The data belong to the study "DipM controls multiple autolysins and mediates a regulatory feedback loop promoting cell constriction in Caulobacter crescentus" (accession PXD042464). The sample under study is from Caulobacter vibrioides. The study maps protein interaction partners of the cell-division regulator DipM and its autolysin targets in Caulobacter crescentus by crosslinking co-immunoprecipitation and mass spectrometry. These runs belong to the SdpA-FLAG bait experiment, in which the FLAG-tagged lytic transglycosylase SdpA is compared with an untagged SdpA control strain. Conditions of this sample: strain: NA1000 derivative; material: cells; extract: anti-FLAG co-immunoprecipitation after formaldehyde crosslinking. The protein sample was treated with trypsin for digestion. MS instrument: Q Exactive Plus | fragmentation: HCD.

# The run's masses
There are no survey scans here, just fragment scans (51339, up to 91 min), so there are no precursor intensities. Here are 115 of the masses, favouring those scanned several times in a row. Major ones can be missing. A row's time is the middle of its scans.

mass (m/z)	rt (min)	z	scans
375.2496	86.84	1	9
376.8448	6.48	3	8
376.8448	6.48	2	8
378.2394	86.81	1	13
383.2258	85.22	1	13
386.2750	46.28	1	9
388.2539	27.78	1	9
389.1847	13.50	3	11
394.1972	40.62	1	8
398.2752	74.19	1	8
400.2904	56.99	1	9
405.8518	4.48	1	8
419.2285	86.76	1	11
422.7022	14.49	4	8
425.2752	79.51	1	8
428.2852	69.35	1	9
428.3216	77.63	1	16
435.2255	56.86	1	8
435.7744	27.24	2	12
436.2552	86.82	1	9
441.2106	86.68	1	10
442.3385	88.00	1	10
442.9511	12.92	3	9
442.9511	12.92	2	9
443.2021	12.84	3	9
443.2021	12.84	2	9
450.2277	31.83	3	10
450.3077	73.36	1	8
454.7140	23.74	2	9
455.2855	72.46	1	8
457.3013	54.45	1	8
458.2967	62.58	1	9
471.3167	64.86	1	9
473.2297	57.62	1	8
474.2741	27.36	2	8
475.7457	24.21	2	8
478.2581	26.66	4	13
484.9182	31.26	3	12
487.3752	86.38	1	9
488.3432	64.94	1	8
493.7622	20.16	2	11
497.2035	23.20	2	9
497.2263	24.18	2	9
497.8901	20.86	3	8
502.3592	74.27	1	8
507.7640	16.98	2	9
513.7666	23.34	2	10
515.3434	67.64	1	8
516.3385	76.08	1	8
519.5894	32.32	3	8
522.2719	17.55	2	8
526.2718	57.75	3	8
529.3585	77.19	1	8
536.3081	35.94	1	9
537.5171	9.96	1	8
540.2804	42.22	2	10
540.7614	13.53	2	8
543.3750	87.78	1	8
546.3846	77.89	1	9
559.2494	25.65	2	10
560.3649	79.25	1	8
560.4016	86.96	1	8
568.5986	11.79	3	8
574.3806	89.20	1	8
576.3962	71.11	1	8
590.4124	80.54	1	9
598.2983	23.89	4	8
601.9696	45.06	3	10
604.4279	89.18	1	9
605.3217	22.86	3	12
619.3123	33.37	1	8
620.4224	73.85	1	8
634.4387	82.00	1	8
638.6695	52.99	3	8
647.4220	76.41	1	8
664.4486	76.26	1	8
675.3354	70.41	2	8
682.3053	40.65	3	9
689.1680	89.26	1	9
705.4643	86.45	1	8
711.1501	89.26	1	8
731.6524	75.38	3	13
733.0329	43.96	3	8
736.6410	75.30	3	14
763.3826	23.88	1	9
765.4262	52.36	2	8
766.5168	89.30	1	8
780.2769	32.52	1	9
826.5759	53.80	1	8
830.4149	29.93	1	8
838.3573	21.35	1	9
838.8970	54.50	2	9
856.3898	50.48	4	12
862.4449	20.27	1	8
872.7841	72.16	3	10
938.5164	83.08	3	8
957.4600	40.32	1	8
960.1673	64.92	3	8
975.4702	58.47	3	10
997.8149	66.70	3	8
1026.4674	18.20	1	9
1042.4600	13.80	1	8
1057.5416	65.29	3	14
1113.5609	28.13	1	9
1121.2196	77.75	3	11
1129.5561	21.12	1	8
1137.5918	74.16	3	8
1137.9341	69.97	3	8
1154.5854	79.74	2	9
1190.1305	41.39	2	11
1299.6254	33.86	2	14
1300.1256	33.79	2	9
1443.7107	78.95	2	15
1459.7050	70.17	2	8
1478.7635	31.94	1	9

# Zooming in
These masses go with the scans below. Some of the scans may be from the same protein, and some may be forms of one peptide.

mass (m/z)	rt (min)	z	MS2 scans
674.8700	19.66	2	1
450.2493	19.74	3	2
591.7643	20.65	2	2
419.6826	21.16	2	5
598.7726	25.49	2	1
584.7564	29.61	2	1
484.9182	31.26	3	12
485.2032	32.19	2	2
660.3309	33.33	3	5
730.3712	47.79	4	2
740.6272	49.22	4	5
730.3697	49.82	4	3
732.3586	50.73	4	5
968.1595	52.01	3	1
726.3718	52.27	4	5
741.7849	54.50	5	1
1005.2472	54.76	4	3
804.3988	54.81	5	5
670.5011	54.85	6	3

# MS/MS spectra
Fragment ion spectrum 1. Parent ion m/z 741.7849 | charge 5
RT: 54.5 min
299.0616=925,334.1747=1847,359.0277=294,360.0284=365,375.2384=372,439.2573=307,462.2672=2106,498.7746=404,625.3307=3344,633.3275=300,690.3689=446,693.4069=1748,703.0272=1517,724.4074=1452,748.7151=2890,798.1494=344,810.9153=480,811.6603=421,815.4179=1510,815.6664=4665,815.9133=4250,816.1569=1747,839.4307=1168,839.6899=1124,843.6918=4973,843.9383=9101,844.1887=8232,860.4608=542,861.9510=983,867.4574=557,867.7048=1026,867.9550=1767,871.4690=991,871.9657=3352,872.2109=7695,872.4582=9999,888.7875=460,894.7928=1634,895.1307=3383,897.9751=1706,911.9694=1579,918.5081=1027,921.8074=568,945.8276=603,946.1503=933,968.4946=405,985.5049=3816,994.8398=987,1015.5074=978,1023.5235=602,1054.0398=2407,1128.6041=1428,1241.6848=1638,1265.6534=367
Peak labels:
375.24: y3
462.27: y4
625.33: y5
724.41: y6
871.47: y7
911.97: y17++
985.50: y18++
1054.04: y19++
703.03: y19+++
748.72: y20+++
894.79: y24+++
334.17: b3
860.46: b8
1023.52: b9
921.81: b25+++
439.26: internal PLLD
895.13: y24+++ 13C
Putative IDs:
#1 GYILAERGYPLLDHHFTPRPGAAETAFVYSISR - strong

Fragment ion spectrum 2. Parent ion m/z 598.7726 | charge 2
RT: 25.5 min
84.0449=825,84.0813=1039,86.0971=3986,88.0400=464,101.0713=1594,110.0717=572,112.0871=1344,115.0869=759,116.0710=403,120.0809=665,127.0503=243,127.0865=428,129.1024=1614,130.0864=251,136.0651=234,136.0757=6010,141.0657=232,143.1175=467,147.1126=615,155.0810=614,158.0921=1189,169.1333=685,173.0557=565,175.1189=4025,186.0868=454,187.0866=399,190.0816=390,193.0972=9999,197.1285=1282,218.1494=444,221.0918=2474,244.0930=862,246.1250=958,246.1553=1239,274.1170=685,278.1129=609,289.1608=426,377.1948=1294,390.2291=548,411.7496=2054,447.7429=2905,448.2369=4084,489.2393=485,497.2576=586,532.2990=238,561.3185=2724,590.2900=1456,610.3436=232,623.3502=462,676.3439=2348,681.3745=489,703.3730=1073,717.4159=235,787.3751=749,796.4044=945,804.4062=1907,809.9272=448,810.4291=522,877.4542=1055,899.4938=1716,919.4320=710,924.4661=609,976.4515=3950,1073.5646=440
Peak labels:
246.16: y2
377.19: y3
448.24: y4
561.32: y5
676.34: y6
804.41: y7
919.43: y8
976.45: y9
221.09: b2
278.11: b3
787.38: y7-NH3
193.10: a2
173.06: internal GD
244.09: internal DQ
84.04: Q-NH3 immonium
86.10: L/I immonium
88.04: D immonium
101.07: Q immonium
112.09: R-NH3 immonium
136.08: Y immonium
Putative IDs:
#1 GYGDQDLAMRA - very strong

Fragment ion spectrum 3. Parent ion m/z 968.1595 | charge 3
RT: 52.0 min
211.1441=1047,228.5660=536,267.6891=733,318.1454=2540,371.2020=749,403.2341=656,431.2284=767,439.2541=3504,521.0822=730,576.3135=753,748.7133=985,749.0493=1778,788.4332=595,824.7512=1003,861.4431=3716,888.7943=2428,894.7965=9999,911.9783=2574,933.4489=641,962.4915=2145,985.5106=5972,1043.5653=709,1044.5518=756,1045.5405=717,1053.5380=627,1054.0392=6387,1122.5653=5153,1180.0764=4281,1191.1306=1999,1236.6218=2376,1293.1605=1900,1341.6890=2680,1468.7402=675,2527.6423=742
Against scan 1, the neutral mass is about 802.43 Da lighter. Shared peaks include scan 1's y17++, y18++, y19++ and y24+++.
Peak labels:
1043.57: y9
1468.74: y14
861.44: y16++
911.98: y17++
985.51: y18++
1054.04: y19++
1122.57: y20++
1180.08: y21++
1236.62: y22++
1293.16: y23++
1341.69: y24++
894.80: y24+++
318.15: b3
431.23: b4
933.45: b8
1045.54: y19-NH3++
403.23: a4
962.49: precursor-NH3+++
211.14: internal PL
439.25: internal PLLD
576.31: internal PLLDH
Putative IDs:
#1 GYPLLDHHFTPRPGAAETAFVYSISR - strong

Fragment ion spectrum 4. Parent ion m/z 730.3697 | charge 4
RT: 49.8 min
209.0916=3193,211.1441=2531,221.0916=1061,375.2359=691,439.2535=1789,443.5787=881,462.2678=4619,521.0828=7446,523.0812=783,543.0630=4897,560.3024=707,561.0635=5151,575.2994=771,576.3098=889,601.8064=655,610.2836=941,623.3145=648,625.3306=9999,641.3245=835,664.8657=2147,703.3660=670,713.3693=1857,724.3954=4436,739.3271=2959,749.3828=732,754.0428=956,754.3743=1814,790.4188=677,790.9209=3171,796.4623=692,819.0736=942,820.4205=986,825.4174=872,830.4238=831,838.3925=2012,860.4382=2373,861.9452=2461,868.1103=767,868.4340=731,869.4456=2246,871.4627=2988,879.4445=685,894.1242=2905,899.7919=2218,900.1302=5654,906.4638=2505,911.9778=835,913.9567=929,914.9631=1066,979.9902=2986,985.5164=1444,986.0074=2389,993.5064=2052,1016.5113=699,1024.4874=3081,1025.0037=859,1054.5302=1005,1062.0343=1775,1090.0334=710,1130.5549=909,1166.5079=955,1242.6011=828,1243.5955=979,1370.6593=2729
Peak labels:
375.24: y3
462.27: y4
625.33: y5
724.40: y6
871.46: y7
869.45: y16++
993.51: y18++
1062.03: y19++
1130.55: y20++
754.04: y20+++
900.13: y24+++
221.09: b2
1024.49: b19++
860.44: y16-H2O++
641.32: b6-H2O
979.99: b18-H2O++
439.25: internal PLLD
576.31: internal PLLDH
713.37: internal PLLDHH
754.37: y20+++ 13C
Putative IDs:
#1 GYPLLDHHFTPRP[+15.9949]GAAETAFVYSISR - very weak

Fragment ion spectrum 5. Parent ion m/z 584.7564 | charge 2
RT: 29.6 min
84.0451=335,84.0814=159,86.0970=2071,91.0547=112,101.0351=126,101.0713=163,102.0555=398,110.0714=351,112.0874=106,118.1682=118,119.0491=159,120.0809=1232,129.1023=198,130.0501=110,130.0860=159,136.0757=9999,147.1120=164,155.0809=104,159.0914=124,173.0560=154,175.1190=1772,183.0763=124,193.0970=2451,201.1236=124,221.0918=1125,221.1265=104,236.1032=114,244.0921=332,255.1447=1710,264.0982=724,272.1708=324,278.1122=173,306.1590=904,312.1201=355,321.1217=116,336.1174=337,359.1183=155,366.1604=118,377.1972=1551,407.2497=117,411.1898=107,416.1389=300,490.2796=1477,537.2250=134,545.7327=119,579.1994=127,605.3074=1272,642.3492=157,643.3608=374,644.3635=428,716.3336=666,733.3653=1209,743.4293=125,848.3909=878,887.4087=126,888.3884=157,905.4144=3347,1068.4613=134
Peak labels:
175.12: y1
306.16: y2
377.20: y3
490.28: y4
605.31: y5
733.37: y6
848.39: y7
905.41: y8
101.04: b1
264.10: b2
321.12: b3
716.33: y6-NH3
887.41: y8-H2O
888.39: y8-NH3
236.10: a2
173.06: internal GD
193.10: internal YG-CO
221.09: internal YG
244.09: internal DQ
336.12: internal YGD
359.12: internal DQD
416.14: internal GDQD
84.05: Q-NH3 immonium
86.10: L/I immonium
101.07: Q immonium
112.09: R-NH3 immonium
136.08: Y immonium
Putative IDs:
#1 [+43.0058]-GYGDQDLAMR - moderate

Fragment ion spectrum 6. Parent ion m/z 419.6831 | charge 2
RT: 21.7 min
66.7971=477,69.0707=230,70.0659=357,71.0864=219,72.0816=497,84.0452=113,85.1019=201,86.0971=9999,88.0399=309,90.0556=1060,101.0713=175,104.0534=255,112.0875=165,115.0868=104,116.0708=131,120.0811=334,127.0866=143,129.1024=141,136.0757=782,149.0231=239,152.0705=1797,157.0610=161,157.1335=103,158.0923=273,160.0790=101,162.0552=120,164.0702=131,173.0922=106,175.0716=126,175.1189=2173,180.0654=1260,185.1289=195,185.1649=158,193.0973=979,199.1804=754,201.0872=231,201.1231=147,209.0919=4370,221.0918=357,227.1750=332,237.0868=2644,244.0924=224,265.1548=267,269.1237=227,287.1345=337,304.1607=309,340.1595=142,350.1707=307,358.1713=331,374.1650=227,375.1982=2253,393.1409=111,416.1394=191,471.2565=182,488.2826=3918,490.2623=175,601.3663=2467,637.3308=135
Peak labels: none
Putative IDs: no peptide assigned

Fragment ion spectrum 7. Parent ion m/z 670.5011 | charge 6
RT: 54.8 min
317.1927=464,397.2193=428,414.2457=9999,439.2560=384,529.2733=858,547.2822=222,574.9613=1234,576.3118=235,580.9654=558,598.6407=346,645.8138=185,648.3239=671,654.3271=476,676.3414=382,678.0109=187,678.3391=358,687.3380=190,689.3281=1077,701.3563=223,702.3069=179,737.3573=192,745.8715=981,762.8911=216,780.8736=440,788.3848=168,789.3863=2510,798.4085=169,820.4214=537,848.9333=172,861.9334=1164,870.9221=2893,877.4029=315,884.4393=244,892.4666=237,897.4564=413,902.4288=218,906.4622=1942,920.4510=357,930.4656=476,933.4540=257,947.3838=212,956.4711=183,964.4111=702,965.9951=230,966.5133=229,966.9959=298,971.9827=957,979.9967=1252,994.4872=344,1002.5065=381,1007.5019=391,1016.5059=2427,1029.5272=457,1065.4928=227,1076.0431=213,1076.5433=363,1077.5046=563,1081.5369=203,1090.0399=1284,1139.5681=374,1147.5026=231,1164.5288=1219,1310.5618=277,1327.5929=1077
Peak labels:
317.19: y3
414.25: y4
529.27: y5
676.34: y6
645.81: y11++
689.33: y12++
745.87: y13++
789.39: y14++
870.92: y15++
920.45: y16++
933.45: b8
930.47: b17++
654.33: b18+++
1016.51: b19++
678.01: b19+++
1090.04: b20++
1139.57: b21++
397.22: y4-NH3
737.36: y13-NH3++
780.87: y14-NH3++
971.98: b18-H2O++
1007.50: b19-H2O++
439.26: internal PLLD
576.31: internal PLLDH
678.34: b19+++ 13C
Putative IDs:
#1 GYPLLDHHFTPRPGAAETAFVYSISRQESNFDPAAR - strong

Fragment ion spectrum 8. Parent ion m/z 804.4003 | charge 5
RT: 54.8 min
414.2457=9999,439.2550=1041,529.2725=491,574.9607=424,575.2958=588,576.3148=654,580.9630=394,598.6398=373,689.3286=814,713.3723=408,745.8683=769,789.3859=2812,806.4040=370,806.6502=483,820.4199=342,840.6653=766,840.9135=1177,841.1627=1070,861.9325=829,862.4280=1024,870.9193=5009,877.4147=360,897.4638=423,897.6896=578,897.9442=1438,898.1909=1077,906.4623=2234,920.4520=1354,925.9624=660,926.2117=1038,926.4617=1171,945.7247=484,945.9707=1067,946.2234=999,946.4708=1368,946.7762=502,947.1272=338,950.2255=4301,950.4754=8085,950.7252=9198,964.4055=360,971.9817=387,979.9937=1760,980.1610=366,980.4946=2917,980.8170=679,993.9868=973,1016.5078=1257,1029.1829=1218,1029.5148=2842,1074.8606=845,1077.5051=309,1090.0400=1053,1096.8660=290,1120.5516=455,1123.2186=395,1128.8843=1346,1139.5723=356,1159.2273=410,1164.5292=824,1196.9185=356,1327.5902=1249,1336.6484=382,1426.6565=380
Same neutral mass as scan 7, in a different charge state and at about the same time. Shared peaks include that scan's b21++, y4, y5, y12++, y13++, y14++, y15++ and y16++.
Peak labels:
414.25: y4
529.27: y5
877.41: y8
689.33: y12++
745.87: y13++
789.39: y14++
870.92: y15++
920.45: y16++
993.99: y17++
1029.51: y18++
946.47: y26+++
980.16: y27+++
1029.18: y28+++
1074.86: y29+++
1120.55: y30+++
1016.51: b19++
1090.04: b20++
1139.57: b21++
971.98: b18-H2O++
439.26: internal PLLD
576.31: internal PLLDH
713.37: internal PLLDHH
Putative IDs:
#1 GYPLLDHHFTPRPGAAETAFVYSISRQESNFDPAAR - strong

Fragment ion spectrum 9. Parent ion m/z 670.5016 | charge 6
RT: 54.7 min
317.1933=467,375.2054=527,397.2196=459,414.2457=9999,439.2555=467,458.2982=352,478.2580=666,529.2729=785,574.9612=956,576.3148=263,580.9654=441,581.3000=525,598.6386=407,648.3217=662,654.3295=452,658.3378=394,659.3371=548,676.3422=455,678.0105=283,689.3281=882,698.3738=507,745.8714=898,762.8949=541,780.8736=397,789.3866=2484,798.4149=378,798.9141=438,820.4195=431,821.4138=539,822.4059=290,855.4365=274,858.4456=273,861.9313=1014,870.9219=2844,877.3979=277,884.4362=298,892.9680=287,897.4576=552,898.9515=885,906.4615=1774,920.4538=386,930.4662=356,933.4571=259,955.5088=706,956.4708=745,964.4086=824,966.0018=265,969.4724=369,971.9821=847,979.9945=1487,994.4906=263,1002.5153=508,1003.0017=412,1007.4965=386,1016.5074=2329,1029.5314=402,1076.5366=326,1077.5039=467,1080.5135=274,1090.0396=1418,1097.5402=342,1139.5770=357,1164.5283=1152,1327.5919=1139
The same neutral mass as scan 8, in a different charge state and at about the same time. Recurring here: that scan's b21++, y4, y5, y12++, y13++, y14++, y15++ and y16++.
Peak labels:
317.19: y3
414.25: y4
529.27: y5
676.34: y6
689.33: y12++
745.87: y13++
789.39: y14++
870.92: y15++
920.45: y16++
659.34: b6
933.46: b8
930.47: b17++
654.33: b18+++
1016.51: b19++
678.01: b19+++
1090.04: b20++
1139.58: b21++
397.22: y4-NH3
658.34: y6-H2O
780.87: y14-NH3++
821.41: b15-H2O++
971.98: b18-H2O++
1007.50: b19-H2O++
439.26: internal PLLD
576.31: internal PLLDH
Putative IDs:
#1 GYPLLDHHFTPRPGAAETAFVYSISRQESNFDPAAR - strong

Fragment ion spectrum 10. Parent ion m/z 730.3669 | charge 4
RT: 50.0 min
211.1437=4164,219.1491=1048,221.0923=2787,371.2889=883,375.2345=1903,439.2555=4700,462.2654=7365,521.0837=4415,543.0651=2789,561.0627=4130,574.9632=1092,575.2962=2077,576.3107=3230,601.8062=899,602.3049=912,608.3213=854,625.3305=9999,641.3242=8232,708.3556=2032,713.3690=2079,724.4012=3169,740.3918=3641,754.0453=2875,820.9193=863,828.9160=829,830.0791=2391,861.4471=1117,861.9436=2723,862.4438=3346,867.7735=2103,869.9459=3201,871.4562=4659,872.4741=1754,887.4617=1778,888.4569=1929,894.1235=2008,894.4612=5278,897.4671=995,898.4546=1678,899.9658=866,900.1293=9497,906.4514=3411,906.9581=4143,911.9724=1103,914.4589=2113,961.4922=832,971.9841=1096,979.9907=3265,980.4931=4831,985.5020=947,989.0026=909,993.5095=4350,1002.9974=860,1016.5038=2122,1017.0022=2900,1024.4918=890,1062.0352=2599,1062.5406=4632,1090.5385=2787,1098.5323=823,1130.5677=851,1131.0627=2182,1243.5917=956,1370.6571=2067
Peak labels:
375.23: y3
462.27: y4
625.33: y5
724.40: y6
871.46: y7
820.92: y15++
993.51: y18++
1062.04: y19++
708.36: y19+++
1130.57: y20++
754.05: y20+++
830.08: y22+++
867.77: y23+++
900.13: y24+++
221.09: b2
1024.49: b19++
641.32: b6-H2O
979.99: b18-H2O++
211.14: internal PL
439.26: internal PLLD
576.31: internal PLLDH
713.37: internal PLLDHH
980.49: b18-H2O++ 13C
1062.54: y19++ 13C
1131.06: y20++ 13C
Putative IDs:
#1 GYPLLDHHFTPRP[+15.9949]GAAETAFVYSISR - weak
#2 GYPLLDHH[+15.9949]FTPRPGAAETAFVYSISR - very weak

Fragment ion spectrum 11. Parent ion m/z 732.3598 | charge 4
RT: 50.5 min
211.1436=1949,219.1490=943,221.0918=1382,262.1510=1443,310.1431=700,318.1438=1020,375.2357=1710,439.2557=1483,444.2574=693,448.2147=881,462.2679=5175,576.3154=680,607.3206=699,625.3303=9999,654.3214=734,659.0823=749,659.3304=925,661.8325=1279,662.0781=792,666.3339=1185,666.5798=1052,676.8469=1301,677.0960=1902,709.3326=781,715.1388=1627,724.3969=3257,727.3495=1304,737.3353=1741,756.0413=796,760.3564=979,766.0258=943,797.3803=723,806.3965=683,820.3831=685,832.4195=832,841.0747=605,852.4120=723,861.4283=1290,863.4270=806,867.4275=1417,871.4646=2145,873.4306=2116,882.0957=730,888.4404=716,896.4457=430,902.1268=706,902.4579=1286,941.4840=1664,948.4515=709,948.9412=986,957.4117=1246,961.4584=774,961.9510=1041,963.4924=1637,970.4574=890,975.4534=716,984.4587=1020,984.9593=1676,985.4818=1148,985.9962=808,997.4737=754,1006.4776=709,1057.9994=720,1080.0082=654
Peak labels:
262.15: y2
375.24: y3
462.27: y4
625.33: y5
724.40: y6
871.46: y7
873.43: y16++
221.09: b2
318.14: b3
444.26: y4-H2O
607.32: y5-H2O
984.46: b18-NH3++
439.26: internal PLLD
576.32: internal PLLDH
984.96: b18-NH3++ 13C
Putative IDs:
#1 GYPLLDHHFTPRPGAAETAFVYSISR plus an aluminium ion in place of three protons (+23.958 Da), site not determined - weak

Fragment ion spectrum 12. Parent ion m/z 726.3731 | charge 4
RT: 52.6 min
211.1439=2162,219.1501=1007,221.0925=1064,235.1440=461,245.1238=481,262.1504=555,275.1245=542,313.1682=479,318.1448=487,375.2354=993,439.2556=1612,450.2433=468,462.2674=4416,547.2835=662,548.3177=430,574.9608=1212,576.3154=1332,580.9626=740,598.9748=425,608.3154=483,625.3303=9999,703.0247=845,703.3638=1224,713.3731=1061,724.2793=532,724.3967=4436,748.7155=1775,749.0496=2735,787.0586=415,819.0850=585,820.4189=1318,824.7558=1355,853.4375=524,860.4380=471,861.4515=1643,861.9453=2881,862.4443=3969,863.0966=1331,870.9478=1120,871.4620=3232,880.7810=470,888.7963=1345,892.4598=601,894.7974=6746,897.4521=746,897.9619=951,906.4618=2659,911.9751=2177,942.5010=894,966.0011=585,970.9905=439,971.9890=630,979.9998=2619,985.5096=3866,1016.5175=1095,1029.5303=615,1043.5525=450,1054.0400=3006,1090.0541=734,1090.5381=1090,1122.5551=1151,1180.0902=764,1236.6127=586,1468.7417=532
Same neutral mass as scan 3, at another charge. Recurring here: that scan's y16++, y17++, y18++, y19++, y20++, y21++, y22++ and y24+++.
Peak labels:
262.15: y2
375.24: y3
462.27: y4
625.33: y5
313.17: y5++
724.40: y6
871.46: y7
942.50: y8
1043.55: y9
1468.74: y14
861.45: y16++
911.98: y17++
608.32: y17+++
985.51: y18++
1054.04: y19++
703.02: y19+++
1122.56: y20++
748.72: y20+++
1180.09: y21++
787.06: y21+++
1236.61: y22++
824.76: y22+++
862.44: y23+++
894.80: y24+++
221.09: b2
318.14: b3
1016.52: b19++
245.12: y2-NH3
971.99: b18-H2O++
211.14: internal PL
275.12: internal HH
439.26: internal PLLD
576.32: internal PLLDH
713.37: internal PLLDHH
703.36: y19+++ 13C
749.05: y20+++ 13C
Putative IDs:
#1 GYPLLDHHFTPRPGAAETAFVYSISR - very strong

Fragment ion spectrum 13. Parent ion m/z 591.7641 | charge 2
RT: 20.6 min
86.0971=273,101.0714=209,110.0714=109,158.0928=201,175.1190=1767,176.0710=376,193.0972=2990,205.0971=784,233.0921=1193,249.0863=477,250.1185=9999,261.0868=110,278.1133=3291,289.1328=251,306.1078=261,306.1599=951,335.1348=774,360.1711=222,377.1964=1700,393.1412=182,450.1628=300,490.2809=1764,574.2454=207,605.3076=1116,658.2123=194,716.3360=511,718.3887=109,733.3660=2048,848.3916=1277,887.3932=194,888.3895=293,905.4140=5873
Peak labels:
175.12: y1
306.16: y2
377.20: y3
490.28: y4
605.31: y5
733.37: y6
848.39: y7
905.41: y8
278.11: b2
335.13: b3
450.16: b4
158.09: y1-NH3
289.13: y2-NH3
360.17: y3-NH3
716.34: y6-NH3
888.39: y8-NH3
250.12: a2
86.10: L/I immonium
101.07: Q immonium
Putative IDs:
#1 [+57.0215]-GYGDQDLAMR - weak

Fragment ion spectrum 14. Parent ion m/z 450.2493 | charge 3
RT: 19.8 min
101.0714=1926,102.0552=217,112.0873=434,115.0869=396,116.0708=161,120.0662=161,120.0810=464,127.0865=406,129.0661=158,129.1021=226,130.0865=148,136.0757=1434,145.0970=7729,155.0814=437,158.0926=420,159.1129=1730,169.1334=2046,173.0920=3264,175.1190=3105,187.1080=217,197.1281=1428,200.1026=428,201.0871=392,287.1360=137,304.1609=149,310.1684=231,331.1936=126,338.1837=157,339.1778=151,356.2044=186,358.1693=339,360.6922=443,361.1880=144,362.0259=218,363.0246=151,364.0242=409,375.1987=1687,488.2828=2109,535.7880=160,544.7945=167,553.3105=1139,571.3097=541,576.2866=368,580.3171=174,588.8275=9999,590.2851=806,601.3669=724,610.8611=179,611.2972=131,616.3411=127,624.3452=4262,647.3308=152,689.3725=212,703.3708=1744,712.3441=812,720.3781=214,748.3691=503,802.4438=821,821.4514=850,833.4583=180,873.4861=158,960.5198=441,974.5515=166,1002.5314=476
Peak labels:
175.12: y1
304.16: y2
375.20: y3
488.28: y4
601.37: y5
821.45: y7
553.31: y9++
588.83: y10++
624.35: y11++
173.09: b2
748.37: b7
158.09: y1-NH3
287.14: y2-NH3
358.17: y3-NH3
960.52: y8-NH3
544.79: y9-NH3++
580.32: y10-NH3++
155.08: b2-H2O
145.10: a2
720.38: a7
200.10: internal AQ
201.09: internal AE
356.20: internal AQR
101.07: Q immonium
102.06: E immonium
112.09: R-NH3 immonium
136.08: Y immonium
Putative IDs:
#1 TAAQRGYILAER - very strong

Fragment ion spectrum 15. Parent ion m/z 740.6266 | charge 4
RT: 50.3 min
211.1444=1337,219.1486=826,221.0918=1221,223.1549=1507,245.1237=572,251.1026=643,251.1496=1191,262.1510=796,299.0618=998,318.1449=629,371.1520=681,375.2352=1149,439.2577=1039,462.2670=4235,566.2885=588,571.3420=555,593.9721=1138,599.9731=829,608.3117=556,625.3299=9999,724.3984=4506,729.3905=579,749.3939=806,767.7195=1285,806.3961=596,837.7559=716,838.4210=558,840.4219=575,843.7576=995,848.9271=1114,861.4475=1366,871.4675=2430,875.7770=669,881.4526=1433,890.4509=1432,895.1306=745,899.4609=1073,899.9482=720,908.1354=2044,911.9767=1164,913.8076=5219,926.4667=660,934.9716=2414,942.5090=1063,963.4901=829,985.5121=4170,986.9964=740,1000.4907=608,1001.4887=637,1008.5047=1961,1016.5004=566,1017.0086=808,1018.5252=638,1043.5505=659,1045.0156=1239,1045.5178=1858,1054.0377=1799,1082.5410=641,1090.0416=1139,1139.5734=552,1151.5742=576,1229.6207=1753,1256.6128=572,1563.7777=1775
Peak labels:
262.15: y2
375.24: y3
462.27: y4
625.33: y5
724.40: y6
871.47: y7
942.51: y8
1043.55: y9
861.45: y16++
911.98: y17++
985.51: y18++
1054.04: y19++
843.76: y22+++
881.45: y23+++
913.81: y24+++
221.09: b2
318.14: b3
1045.02: b19++
245.12: y2-NH3
1045.52: y19-NH3++
1256.61: y22-NH3++
1000.49: b18-H2O++
211.14: internal PL
251.10: internal YS
Putative IDs:
#1 GYPLLD[+57.0215]HHFTPRPGAAETAFVYSISR - very weak
#2 GYPLLDH[+57.0215]HFTPRPGAAETAFVYSISR - very weak
#3 GYPLLDHH[+57.0215]FTPRPGAAETAFVYSISR - very weak

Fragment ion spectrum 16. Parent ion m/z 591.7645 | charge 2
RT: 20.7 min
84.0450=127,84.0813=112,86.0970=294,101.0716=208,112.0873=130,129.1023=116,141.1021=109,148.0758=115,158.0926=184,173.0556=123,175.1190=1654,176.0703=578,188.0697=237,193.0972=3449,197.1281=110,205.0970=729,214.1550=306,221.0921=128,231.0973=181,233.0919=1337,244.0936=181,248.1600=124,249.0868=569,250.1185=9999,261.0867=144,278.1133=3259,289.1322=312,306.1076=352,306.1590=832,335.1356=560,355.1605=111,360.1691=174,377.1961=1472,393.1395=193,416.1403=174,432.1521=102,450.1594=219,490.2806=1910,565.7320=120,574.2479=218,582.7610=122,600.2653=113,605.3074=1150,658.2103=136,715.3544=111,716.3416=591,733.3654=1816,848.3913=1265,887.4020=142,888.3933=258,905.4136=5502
Peak labels:
175.12: y1
306.16: y2
377.20: y3
490.28: y4
605.31: y5
733.37: y6
848.39: y7
905.41: y8
278.11: b2
335.14: b3
450.16: b4
158.09: y1-NH3
289.13: y2-NH3
360.17: y3-NH3
715.35: y6-H2O
716.34: y6-NH3
887.40: y8-H2O
888.39: y8-NH3
432.15: b4-H2O
250.12: a2
582.76: precursor-H2O++
173.06: internal GD
193.10: internal YG-CO
221.09: internal YG
244.09: internal DQ
416.14: internal GDQD
84.05: Q-NH3 immonium
86.10: L/I immonium
101.07: Q immonium
112.09: R-NH3 immonium
Putative IDs:
#1 [+57.0215]-GYGDQDLAMR - weak

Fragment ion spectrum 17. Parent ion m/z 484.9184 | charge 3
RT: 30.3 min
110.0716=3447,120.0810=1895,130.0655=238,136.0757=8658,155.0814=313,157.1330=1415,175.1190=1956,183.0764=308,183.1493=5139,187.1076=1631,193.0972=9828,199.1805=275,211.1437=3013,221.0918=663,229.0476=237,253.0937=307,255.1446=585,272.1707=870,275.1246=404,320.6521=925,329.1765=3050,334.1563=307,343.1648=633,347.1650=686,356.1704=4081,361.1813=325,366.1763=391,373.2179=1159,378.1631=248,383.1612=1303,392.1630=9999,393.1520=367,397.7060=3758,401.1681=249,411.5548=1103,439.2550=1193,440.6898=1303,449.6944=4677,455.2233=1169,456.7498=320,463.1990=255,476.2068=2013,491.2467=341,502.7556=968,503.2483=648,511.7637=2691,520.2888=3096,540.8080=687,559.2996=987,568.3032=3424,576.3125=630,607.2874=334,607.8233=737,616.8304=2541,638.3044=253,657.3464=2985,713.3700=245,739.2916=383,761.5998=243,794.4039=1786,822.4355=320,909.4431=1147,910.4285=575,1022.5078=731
Compared with scan 3, the neutral mass is about 1449.72 Da lighter. Moved by the same mass, divided by the ion's charge: scan 3's y19++ to 329.18 (y5++ here), y20++ to 397.71 (y6++ here), y21++ to 455.22 (y7++ here), y22++ to 511.76 (y8++ here), y23++ to 568.30 (y9++ here).
Peak labels:
175.12: y1
272.17: y2
373.22: y3
520.29: y4
657.35: y5
329.18: y5++
794.40: y6
397.71: y6++
455.22: y7++
1022.51: y8
511.76: y8++
568.30: y9++
616.83: y10++
411.55: y10+++
221.09: b2
255.14: y2-NH3
502.76: y8-H2O++
503.25: y8-NH3++
559.30: y9-H2O++
607.82: y10-H2O++
193.10: a2
183.15: internal PL-CO
211.14: internal PL
253.09: internal DH
275.12: internal HH
366.18: internal LDH
439.26: internal PLLD
576.31: internal PLLDH
713.37: internal PLLDHH
110.07: H immonium
120.08: F immonium
136.08: Y immonium
Putative IDs:
#1 GYPLLDHHFTPR - very strong

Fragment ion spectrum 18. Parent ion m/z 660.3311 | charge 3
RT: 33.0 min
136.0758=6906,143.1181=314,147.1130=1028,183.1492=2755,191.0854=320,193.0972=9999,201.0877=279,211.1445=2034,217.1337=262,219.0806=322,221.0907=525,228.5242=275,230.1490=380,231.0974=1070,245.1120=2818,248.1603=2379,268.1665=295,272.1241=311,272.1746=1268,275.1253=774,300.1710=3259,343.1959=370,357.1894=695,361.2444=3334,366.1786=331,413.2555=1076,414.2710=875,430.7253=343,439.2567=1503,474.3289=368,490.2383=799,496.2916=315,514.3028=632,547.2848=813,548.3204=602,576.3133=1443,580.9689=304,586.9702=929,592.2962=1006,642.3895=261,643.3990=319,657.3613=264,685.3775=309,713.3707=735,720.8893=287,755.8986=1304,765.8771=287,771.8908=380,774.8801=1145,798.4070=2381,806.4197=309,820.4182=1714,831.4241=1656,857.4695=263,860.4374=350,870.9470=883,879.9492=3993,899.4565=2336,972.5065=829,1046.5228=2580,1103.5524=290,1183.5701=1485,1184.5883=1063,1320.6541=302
Relative to scan 17, this peptide measures about 526.24 Da heavier. Recurring here: that scan's b2. Moved by the same mass, divided by the ion's charge: scan 17's y2 to 798.41 (y8 here), y3 to 899.46 (y9 here), y4 to 1046.52 (y10 here), y5 to 1183.57 (y11 here), y5++ to 592.30 (y11++ here).
Peak labels:
798.41: y8
899.46: y9
1046.52: y10
1183.57: y11
592.30: y11++
1320.65: y12
774.88: y14++
831.42: y15++
879.95: y16++
586.97: y16+++
221.09: b2
231.10: y2-H2O
765.88: y14-H2O++
870.95: y16-H2O++
193.10: a2
183.15: internal PL-CO
201.09: internal AE
211.14: internal PL
272.12: internal AAE
275.13: internal HH
366.18: internal LDH
439.26: internal PLLD
576.31: internal PLLDH
713.37: internal PLLDHH
136.08: Y immonium
Putative IDs:
#1 GYPLLDHHFTPRPGAAET - strong

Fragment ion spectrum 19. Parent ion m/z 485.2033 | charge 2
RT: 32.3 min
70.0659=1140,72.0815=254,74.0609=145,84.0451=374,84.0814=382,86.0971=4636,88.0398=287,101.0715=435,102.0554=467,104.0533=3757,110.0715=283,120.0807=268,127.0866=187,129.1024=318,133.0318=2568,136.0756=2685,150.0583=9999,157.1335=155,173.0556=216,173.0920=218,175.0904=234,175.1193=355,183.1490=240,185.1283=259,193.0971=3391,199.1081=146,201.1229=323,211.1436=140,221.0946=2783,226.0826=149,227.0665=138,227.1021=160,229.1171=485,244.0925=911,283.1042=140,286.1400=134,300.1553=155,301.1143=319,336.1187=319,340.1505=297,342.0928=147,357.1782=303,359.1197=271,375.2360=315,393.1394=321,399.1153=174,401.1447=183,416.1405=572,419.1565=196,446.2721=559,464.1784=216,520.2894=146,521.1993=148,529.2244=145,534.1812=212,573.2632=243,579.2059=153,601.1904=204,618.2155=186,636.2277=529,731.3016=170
Peak labels:
150.06: y1
221.09: b2
393.14: b4
521.20: b5
636.23: b6
618.22: b6-H2O
731.30: b7-H2O
193.10: a2
157.13: internal LA-CO
173.06: internal GD
185.13: internal LA
201.12: internal DL-CO
229.12: internal DL
244.09: internal DQ
300.16: internal DLA
301.11: internal GDQ
336.12: internal YGD
357.18: internal QDL
359.12: internal DQD
416.14: internal GDQD
464.18: internal YGDQ
84.05: Q-NH3 immonium
86.10: L/I immonium
88.04: D immonium
101.07: Q immonium
104.05: M immonium
136.08: Y immonium
Putative IDs:
#1 GYGDQDLAM - strong

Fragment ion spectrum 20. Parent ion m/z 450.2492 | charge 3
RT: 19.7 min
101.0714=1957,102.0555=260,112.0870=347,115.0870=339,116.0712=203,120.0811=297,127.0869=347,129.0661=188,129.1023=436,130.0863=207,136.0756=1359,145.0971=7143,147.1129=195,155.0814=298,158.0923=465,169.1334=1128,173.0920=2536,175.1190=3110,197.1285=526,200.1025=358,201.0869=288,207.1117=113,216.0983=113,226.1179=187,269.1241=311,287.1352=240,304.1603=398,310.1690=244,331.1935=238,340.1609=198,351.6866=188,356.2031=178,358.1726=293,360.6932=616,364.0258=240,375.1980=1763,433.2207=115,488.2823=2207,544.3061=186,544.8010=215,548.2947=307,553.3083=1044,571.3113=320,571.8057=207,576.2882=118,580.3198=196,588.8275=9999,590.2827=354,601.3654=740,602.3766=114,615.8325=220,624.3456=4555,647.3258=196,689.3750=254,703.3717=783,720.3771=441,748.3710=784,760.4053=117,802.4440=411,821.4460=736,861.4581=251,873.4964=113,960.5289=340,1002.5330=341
Same precursor as scan 14 and at about the same time. Recurring here: that scan's y2, y3, y4, y5, y7, y9++, y10++ and y11++.
Peak labels:
175.12: y1
304.16: y2
375.20: y3
488.28: y4
601.37: y5
821.45: y7
553.31: y9++
588.83: y10++
624.35: y11++
173.09: b2
748.37: b7
861.46: b8
158.09: y1-NH3
287.14: y2-NH3
358.17: y3-NH3
960.53: y8-NH3
544.31: y9-H2O++
544.80: y9-NH3++
580.32: y10-NH3++
615.83: y11-NH3++
155.08: b2-H2O
226.12: b3-H2O
145.10: a2
720.38: a7
200.10: internal AQ
201.09: internal AE
356.20: internal AQR
101.07: Q immonium
102.06: E immonium
112.09: R-NH3 immonium
136.08: Y immonium
Putative IDs:
#1 TAAQRGYILAER - very strong

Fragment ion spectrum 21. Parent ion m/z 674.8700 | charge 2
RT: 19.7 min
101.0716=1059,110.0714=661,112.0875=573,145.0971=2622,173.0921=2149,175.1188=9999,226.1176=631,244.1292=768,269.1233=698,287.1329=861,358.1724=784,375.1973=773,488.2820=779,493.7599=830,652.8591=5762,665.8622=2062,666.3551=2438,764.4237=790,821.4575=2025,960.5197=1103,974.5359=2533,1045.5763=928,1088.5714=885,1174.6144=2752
The same neutral mass as scan 20, in a different charge state and at about the same time. The peaks in common include scan 20's b2, y1, y3, y4 and y7.
Peak labels:
175.12: y1
375.20: y3
488.28: y4
764.42: y6
821.46: y7
173.09: b2
244.13: b3
974.54: b9
1045.58: b10
1174.61: b11
287.13: y2-NH3
358.17: y3-NH3
960.52: y8-NH3
1088.57: y9-NH3
226.12: b3-H2O
145.10: a2
665.86: precursor-H2O++
666.36: precursor-NH3++
101.07: Q immonium
112.09: R-NH3 immonium
Putative IDs:
#1 TAAQRGYILAER - very strong

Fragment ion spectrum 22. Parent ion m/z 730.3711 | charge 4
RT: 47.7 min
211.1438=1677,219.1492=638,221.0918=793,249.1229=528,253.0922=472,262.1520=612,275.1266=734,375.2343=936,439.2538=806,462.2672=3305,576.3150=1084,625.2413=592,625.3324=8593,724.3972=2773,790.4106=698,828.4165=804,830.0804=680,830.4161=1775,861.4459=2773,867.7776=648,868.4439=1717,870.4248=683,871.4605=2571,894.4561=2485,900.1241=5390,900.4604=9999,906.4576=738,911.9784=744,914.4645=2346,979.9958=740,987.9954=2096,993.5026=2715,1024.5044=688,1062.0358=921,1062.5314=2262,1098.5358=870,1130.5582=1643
Peak labels:
262.15: y2
375.23: y3
462.27: y4
625.33: y5
724.40: y6
871.46: y7
993.50: y18++
1062.04: y19++
1130.56: y20++
830.08: y22+++
867.78: y23+++
900.12: y24+++
221.09: b2
1024.50: b19++
1062.53: b9-H2O
211.14: internal PL
249.12: internal FT
253.09: internal DH
275.13: internal HH
439.25: internal PLLD
576.32: internal PLLDH
830.42: y22+++ 13C
900.46: y24+++ 13C
Putative IDs:
#1 GYPLLDHHFTPRP[+15.9949]GAAETAFVYSISR - weak
#2 GYPLLDHH[+15.9949]FTPRPGAAETAFVYSISR - very weak

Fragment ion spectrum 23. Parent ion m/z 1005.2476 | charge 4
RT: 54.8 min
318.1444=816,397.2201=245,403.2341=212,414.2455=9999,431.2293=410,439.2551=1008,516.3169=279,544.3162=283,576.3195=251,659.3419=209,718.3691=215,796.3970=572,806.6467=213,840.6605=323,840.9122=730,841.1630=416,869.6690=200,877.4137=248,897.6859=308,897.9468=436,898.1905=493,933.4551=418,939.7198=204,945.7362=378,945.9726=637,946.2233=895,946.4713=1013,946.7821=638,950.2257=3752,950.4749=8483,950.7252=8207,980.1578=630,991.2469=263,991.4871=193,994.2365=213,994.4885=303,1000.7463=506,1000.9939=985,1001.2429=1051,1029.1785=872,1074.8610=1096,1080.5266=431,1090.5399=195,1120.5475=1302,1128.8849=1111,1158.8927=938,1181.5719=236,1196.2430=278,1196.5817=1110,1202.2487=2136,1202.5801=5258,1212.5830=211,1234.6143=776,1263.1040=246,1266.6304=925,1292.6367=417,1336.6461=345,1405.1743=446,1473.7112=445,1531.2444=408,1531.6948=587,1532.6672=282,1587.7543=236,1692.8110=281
The same neutral mass as scan 8, at another charge and at about the same time. The peaks in common include scan 8's y4, y8, y26+++, y27+++, y28+++, y29+++ and y30+++.
Peak labels:
414.25: y4
877.41: y8
1292.64: y24++
946.47: y26+++
980.16: y27+++
1029.18: y28+++
1074.86: y29+++
1120.55: y30+++
1158.89: y31+++
1196.58: y32+++
1266.63: y34+++
950.23: y34++++
318.14: b3
431.23: b4
544.32: b5
659.34: b6
796.40: b7
933.46: b8
1080.53: b9
1181.57: b10
1202.25: b32+++
1234.61: b33+++
397.22: y4-NH3
1473.71: y13-NH3
1212.58: b22-NH3++
403.23: a4
516.32: a5
1000.75: precursor-H2O++++
1000.99: precursor-NH3++++
439.26: internal PLLD
950.47: y34++++ 13C
950.73: y34++++ 13C2
1001.24: precursor-NH3++++ 13C
1202.58: b32+++ 13C
Putative IDs:
#1 GYPLLDHHFTPRPGAAETAFVYSISRQESNFDPAAR - strong

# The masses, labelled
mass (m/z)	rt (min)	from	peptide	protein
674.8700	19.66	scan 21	TAAQRGYILAER	sdpA
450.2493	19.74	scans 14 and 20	TAAQRGYILAER	sdpA
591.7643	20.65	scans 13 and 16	[+57.0215]-GYGDQDLAMR (uncertain)	sdpA, if the peptide is right
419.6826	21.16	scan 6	no label	-
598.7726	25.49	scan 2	GYGDQDLAMRA	sdpA
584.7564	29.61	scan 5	[+43.0058]-GYGDQDLAMR (uncertain)	sdpA, if the peptide is right
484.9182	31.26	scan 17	GYPLLDHHFTPR	sdpA
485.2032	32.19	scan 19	GYGDQDLAM	sdpA
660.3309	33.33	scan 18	GYPLLDHHFTPRPGAAET	sdpA
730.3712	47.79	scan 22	GYPLLDHHFTPRP[+15.9949]GAAETAFVYSISR (only a guess)	sdpA, if the peptide is right
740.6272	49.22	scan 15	GYPLLD[+57.0215]HHFTPRPGAAETAFVYSISR (only a guess)	sdpA, if the peptide is right
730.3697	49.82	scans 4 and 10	GYPLLDHHFTPRP[+15.9949]GAAETAFVYSISR (only a guess)	sdpA, if the peptide is right
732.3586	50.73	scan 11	GYPLLDHHFTPRPGAAETAFVYSISR, carrying an aluminium ion in place of three protons (+23.958 Da) at an undetermined site (only a guess)	sdpA, if the peptide is right
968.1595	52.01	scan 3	GYPLLDHHFTPRPGAAETAFVYSISR	sdpA
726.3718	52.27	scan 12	GYPLLDHHFTPRPGAAETAFVYSISR	sdpA
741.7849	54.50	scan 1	GYILAERGYPLLDHHFTPRPGAAETAFVYSISR	sdpA
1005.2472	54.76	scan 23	GYPLLDHHFTPRPGAAETAFVYSISRQESNFDPAAR	sdpA
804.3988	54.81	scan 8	GYPLLDHHFTPRPGAAETAFVYSISRQESNFDPAAR	sdpA
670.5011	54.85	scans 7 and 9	GYPLLDHHFTPRPGAAETAFVYSISRQESNFDPAAR	sdpA

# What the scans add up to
- Scans 1, 2, 3, 7, 8, 9, 12, 14, 17, 18, 19, 20, 21 and 23: 8 peptides of Soluble lytic murein transglycosylase SdpA (sdpA, A0A0H3C7P1). These scans cover residues 487-497 and 500-547 of its 699 residues. Scans 4, 5, 10, 11, 13, 15, 16 and 22 may belong here too.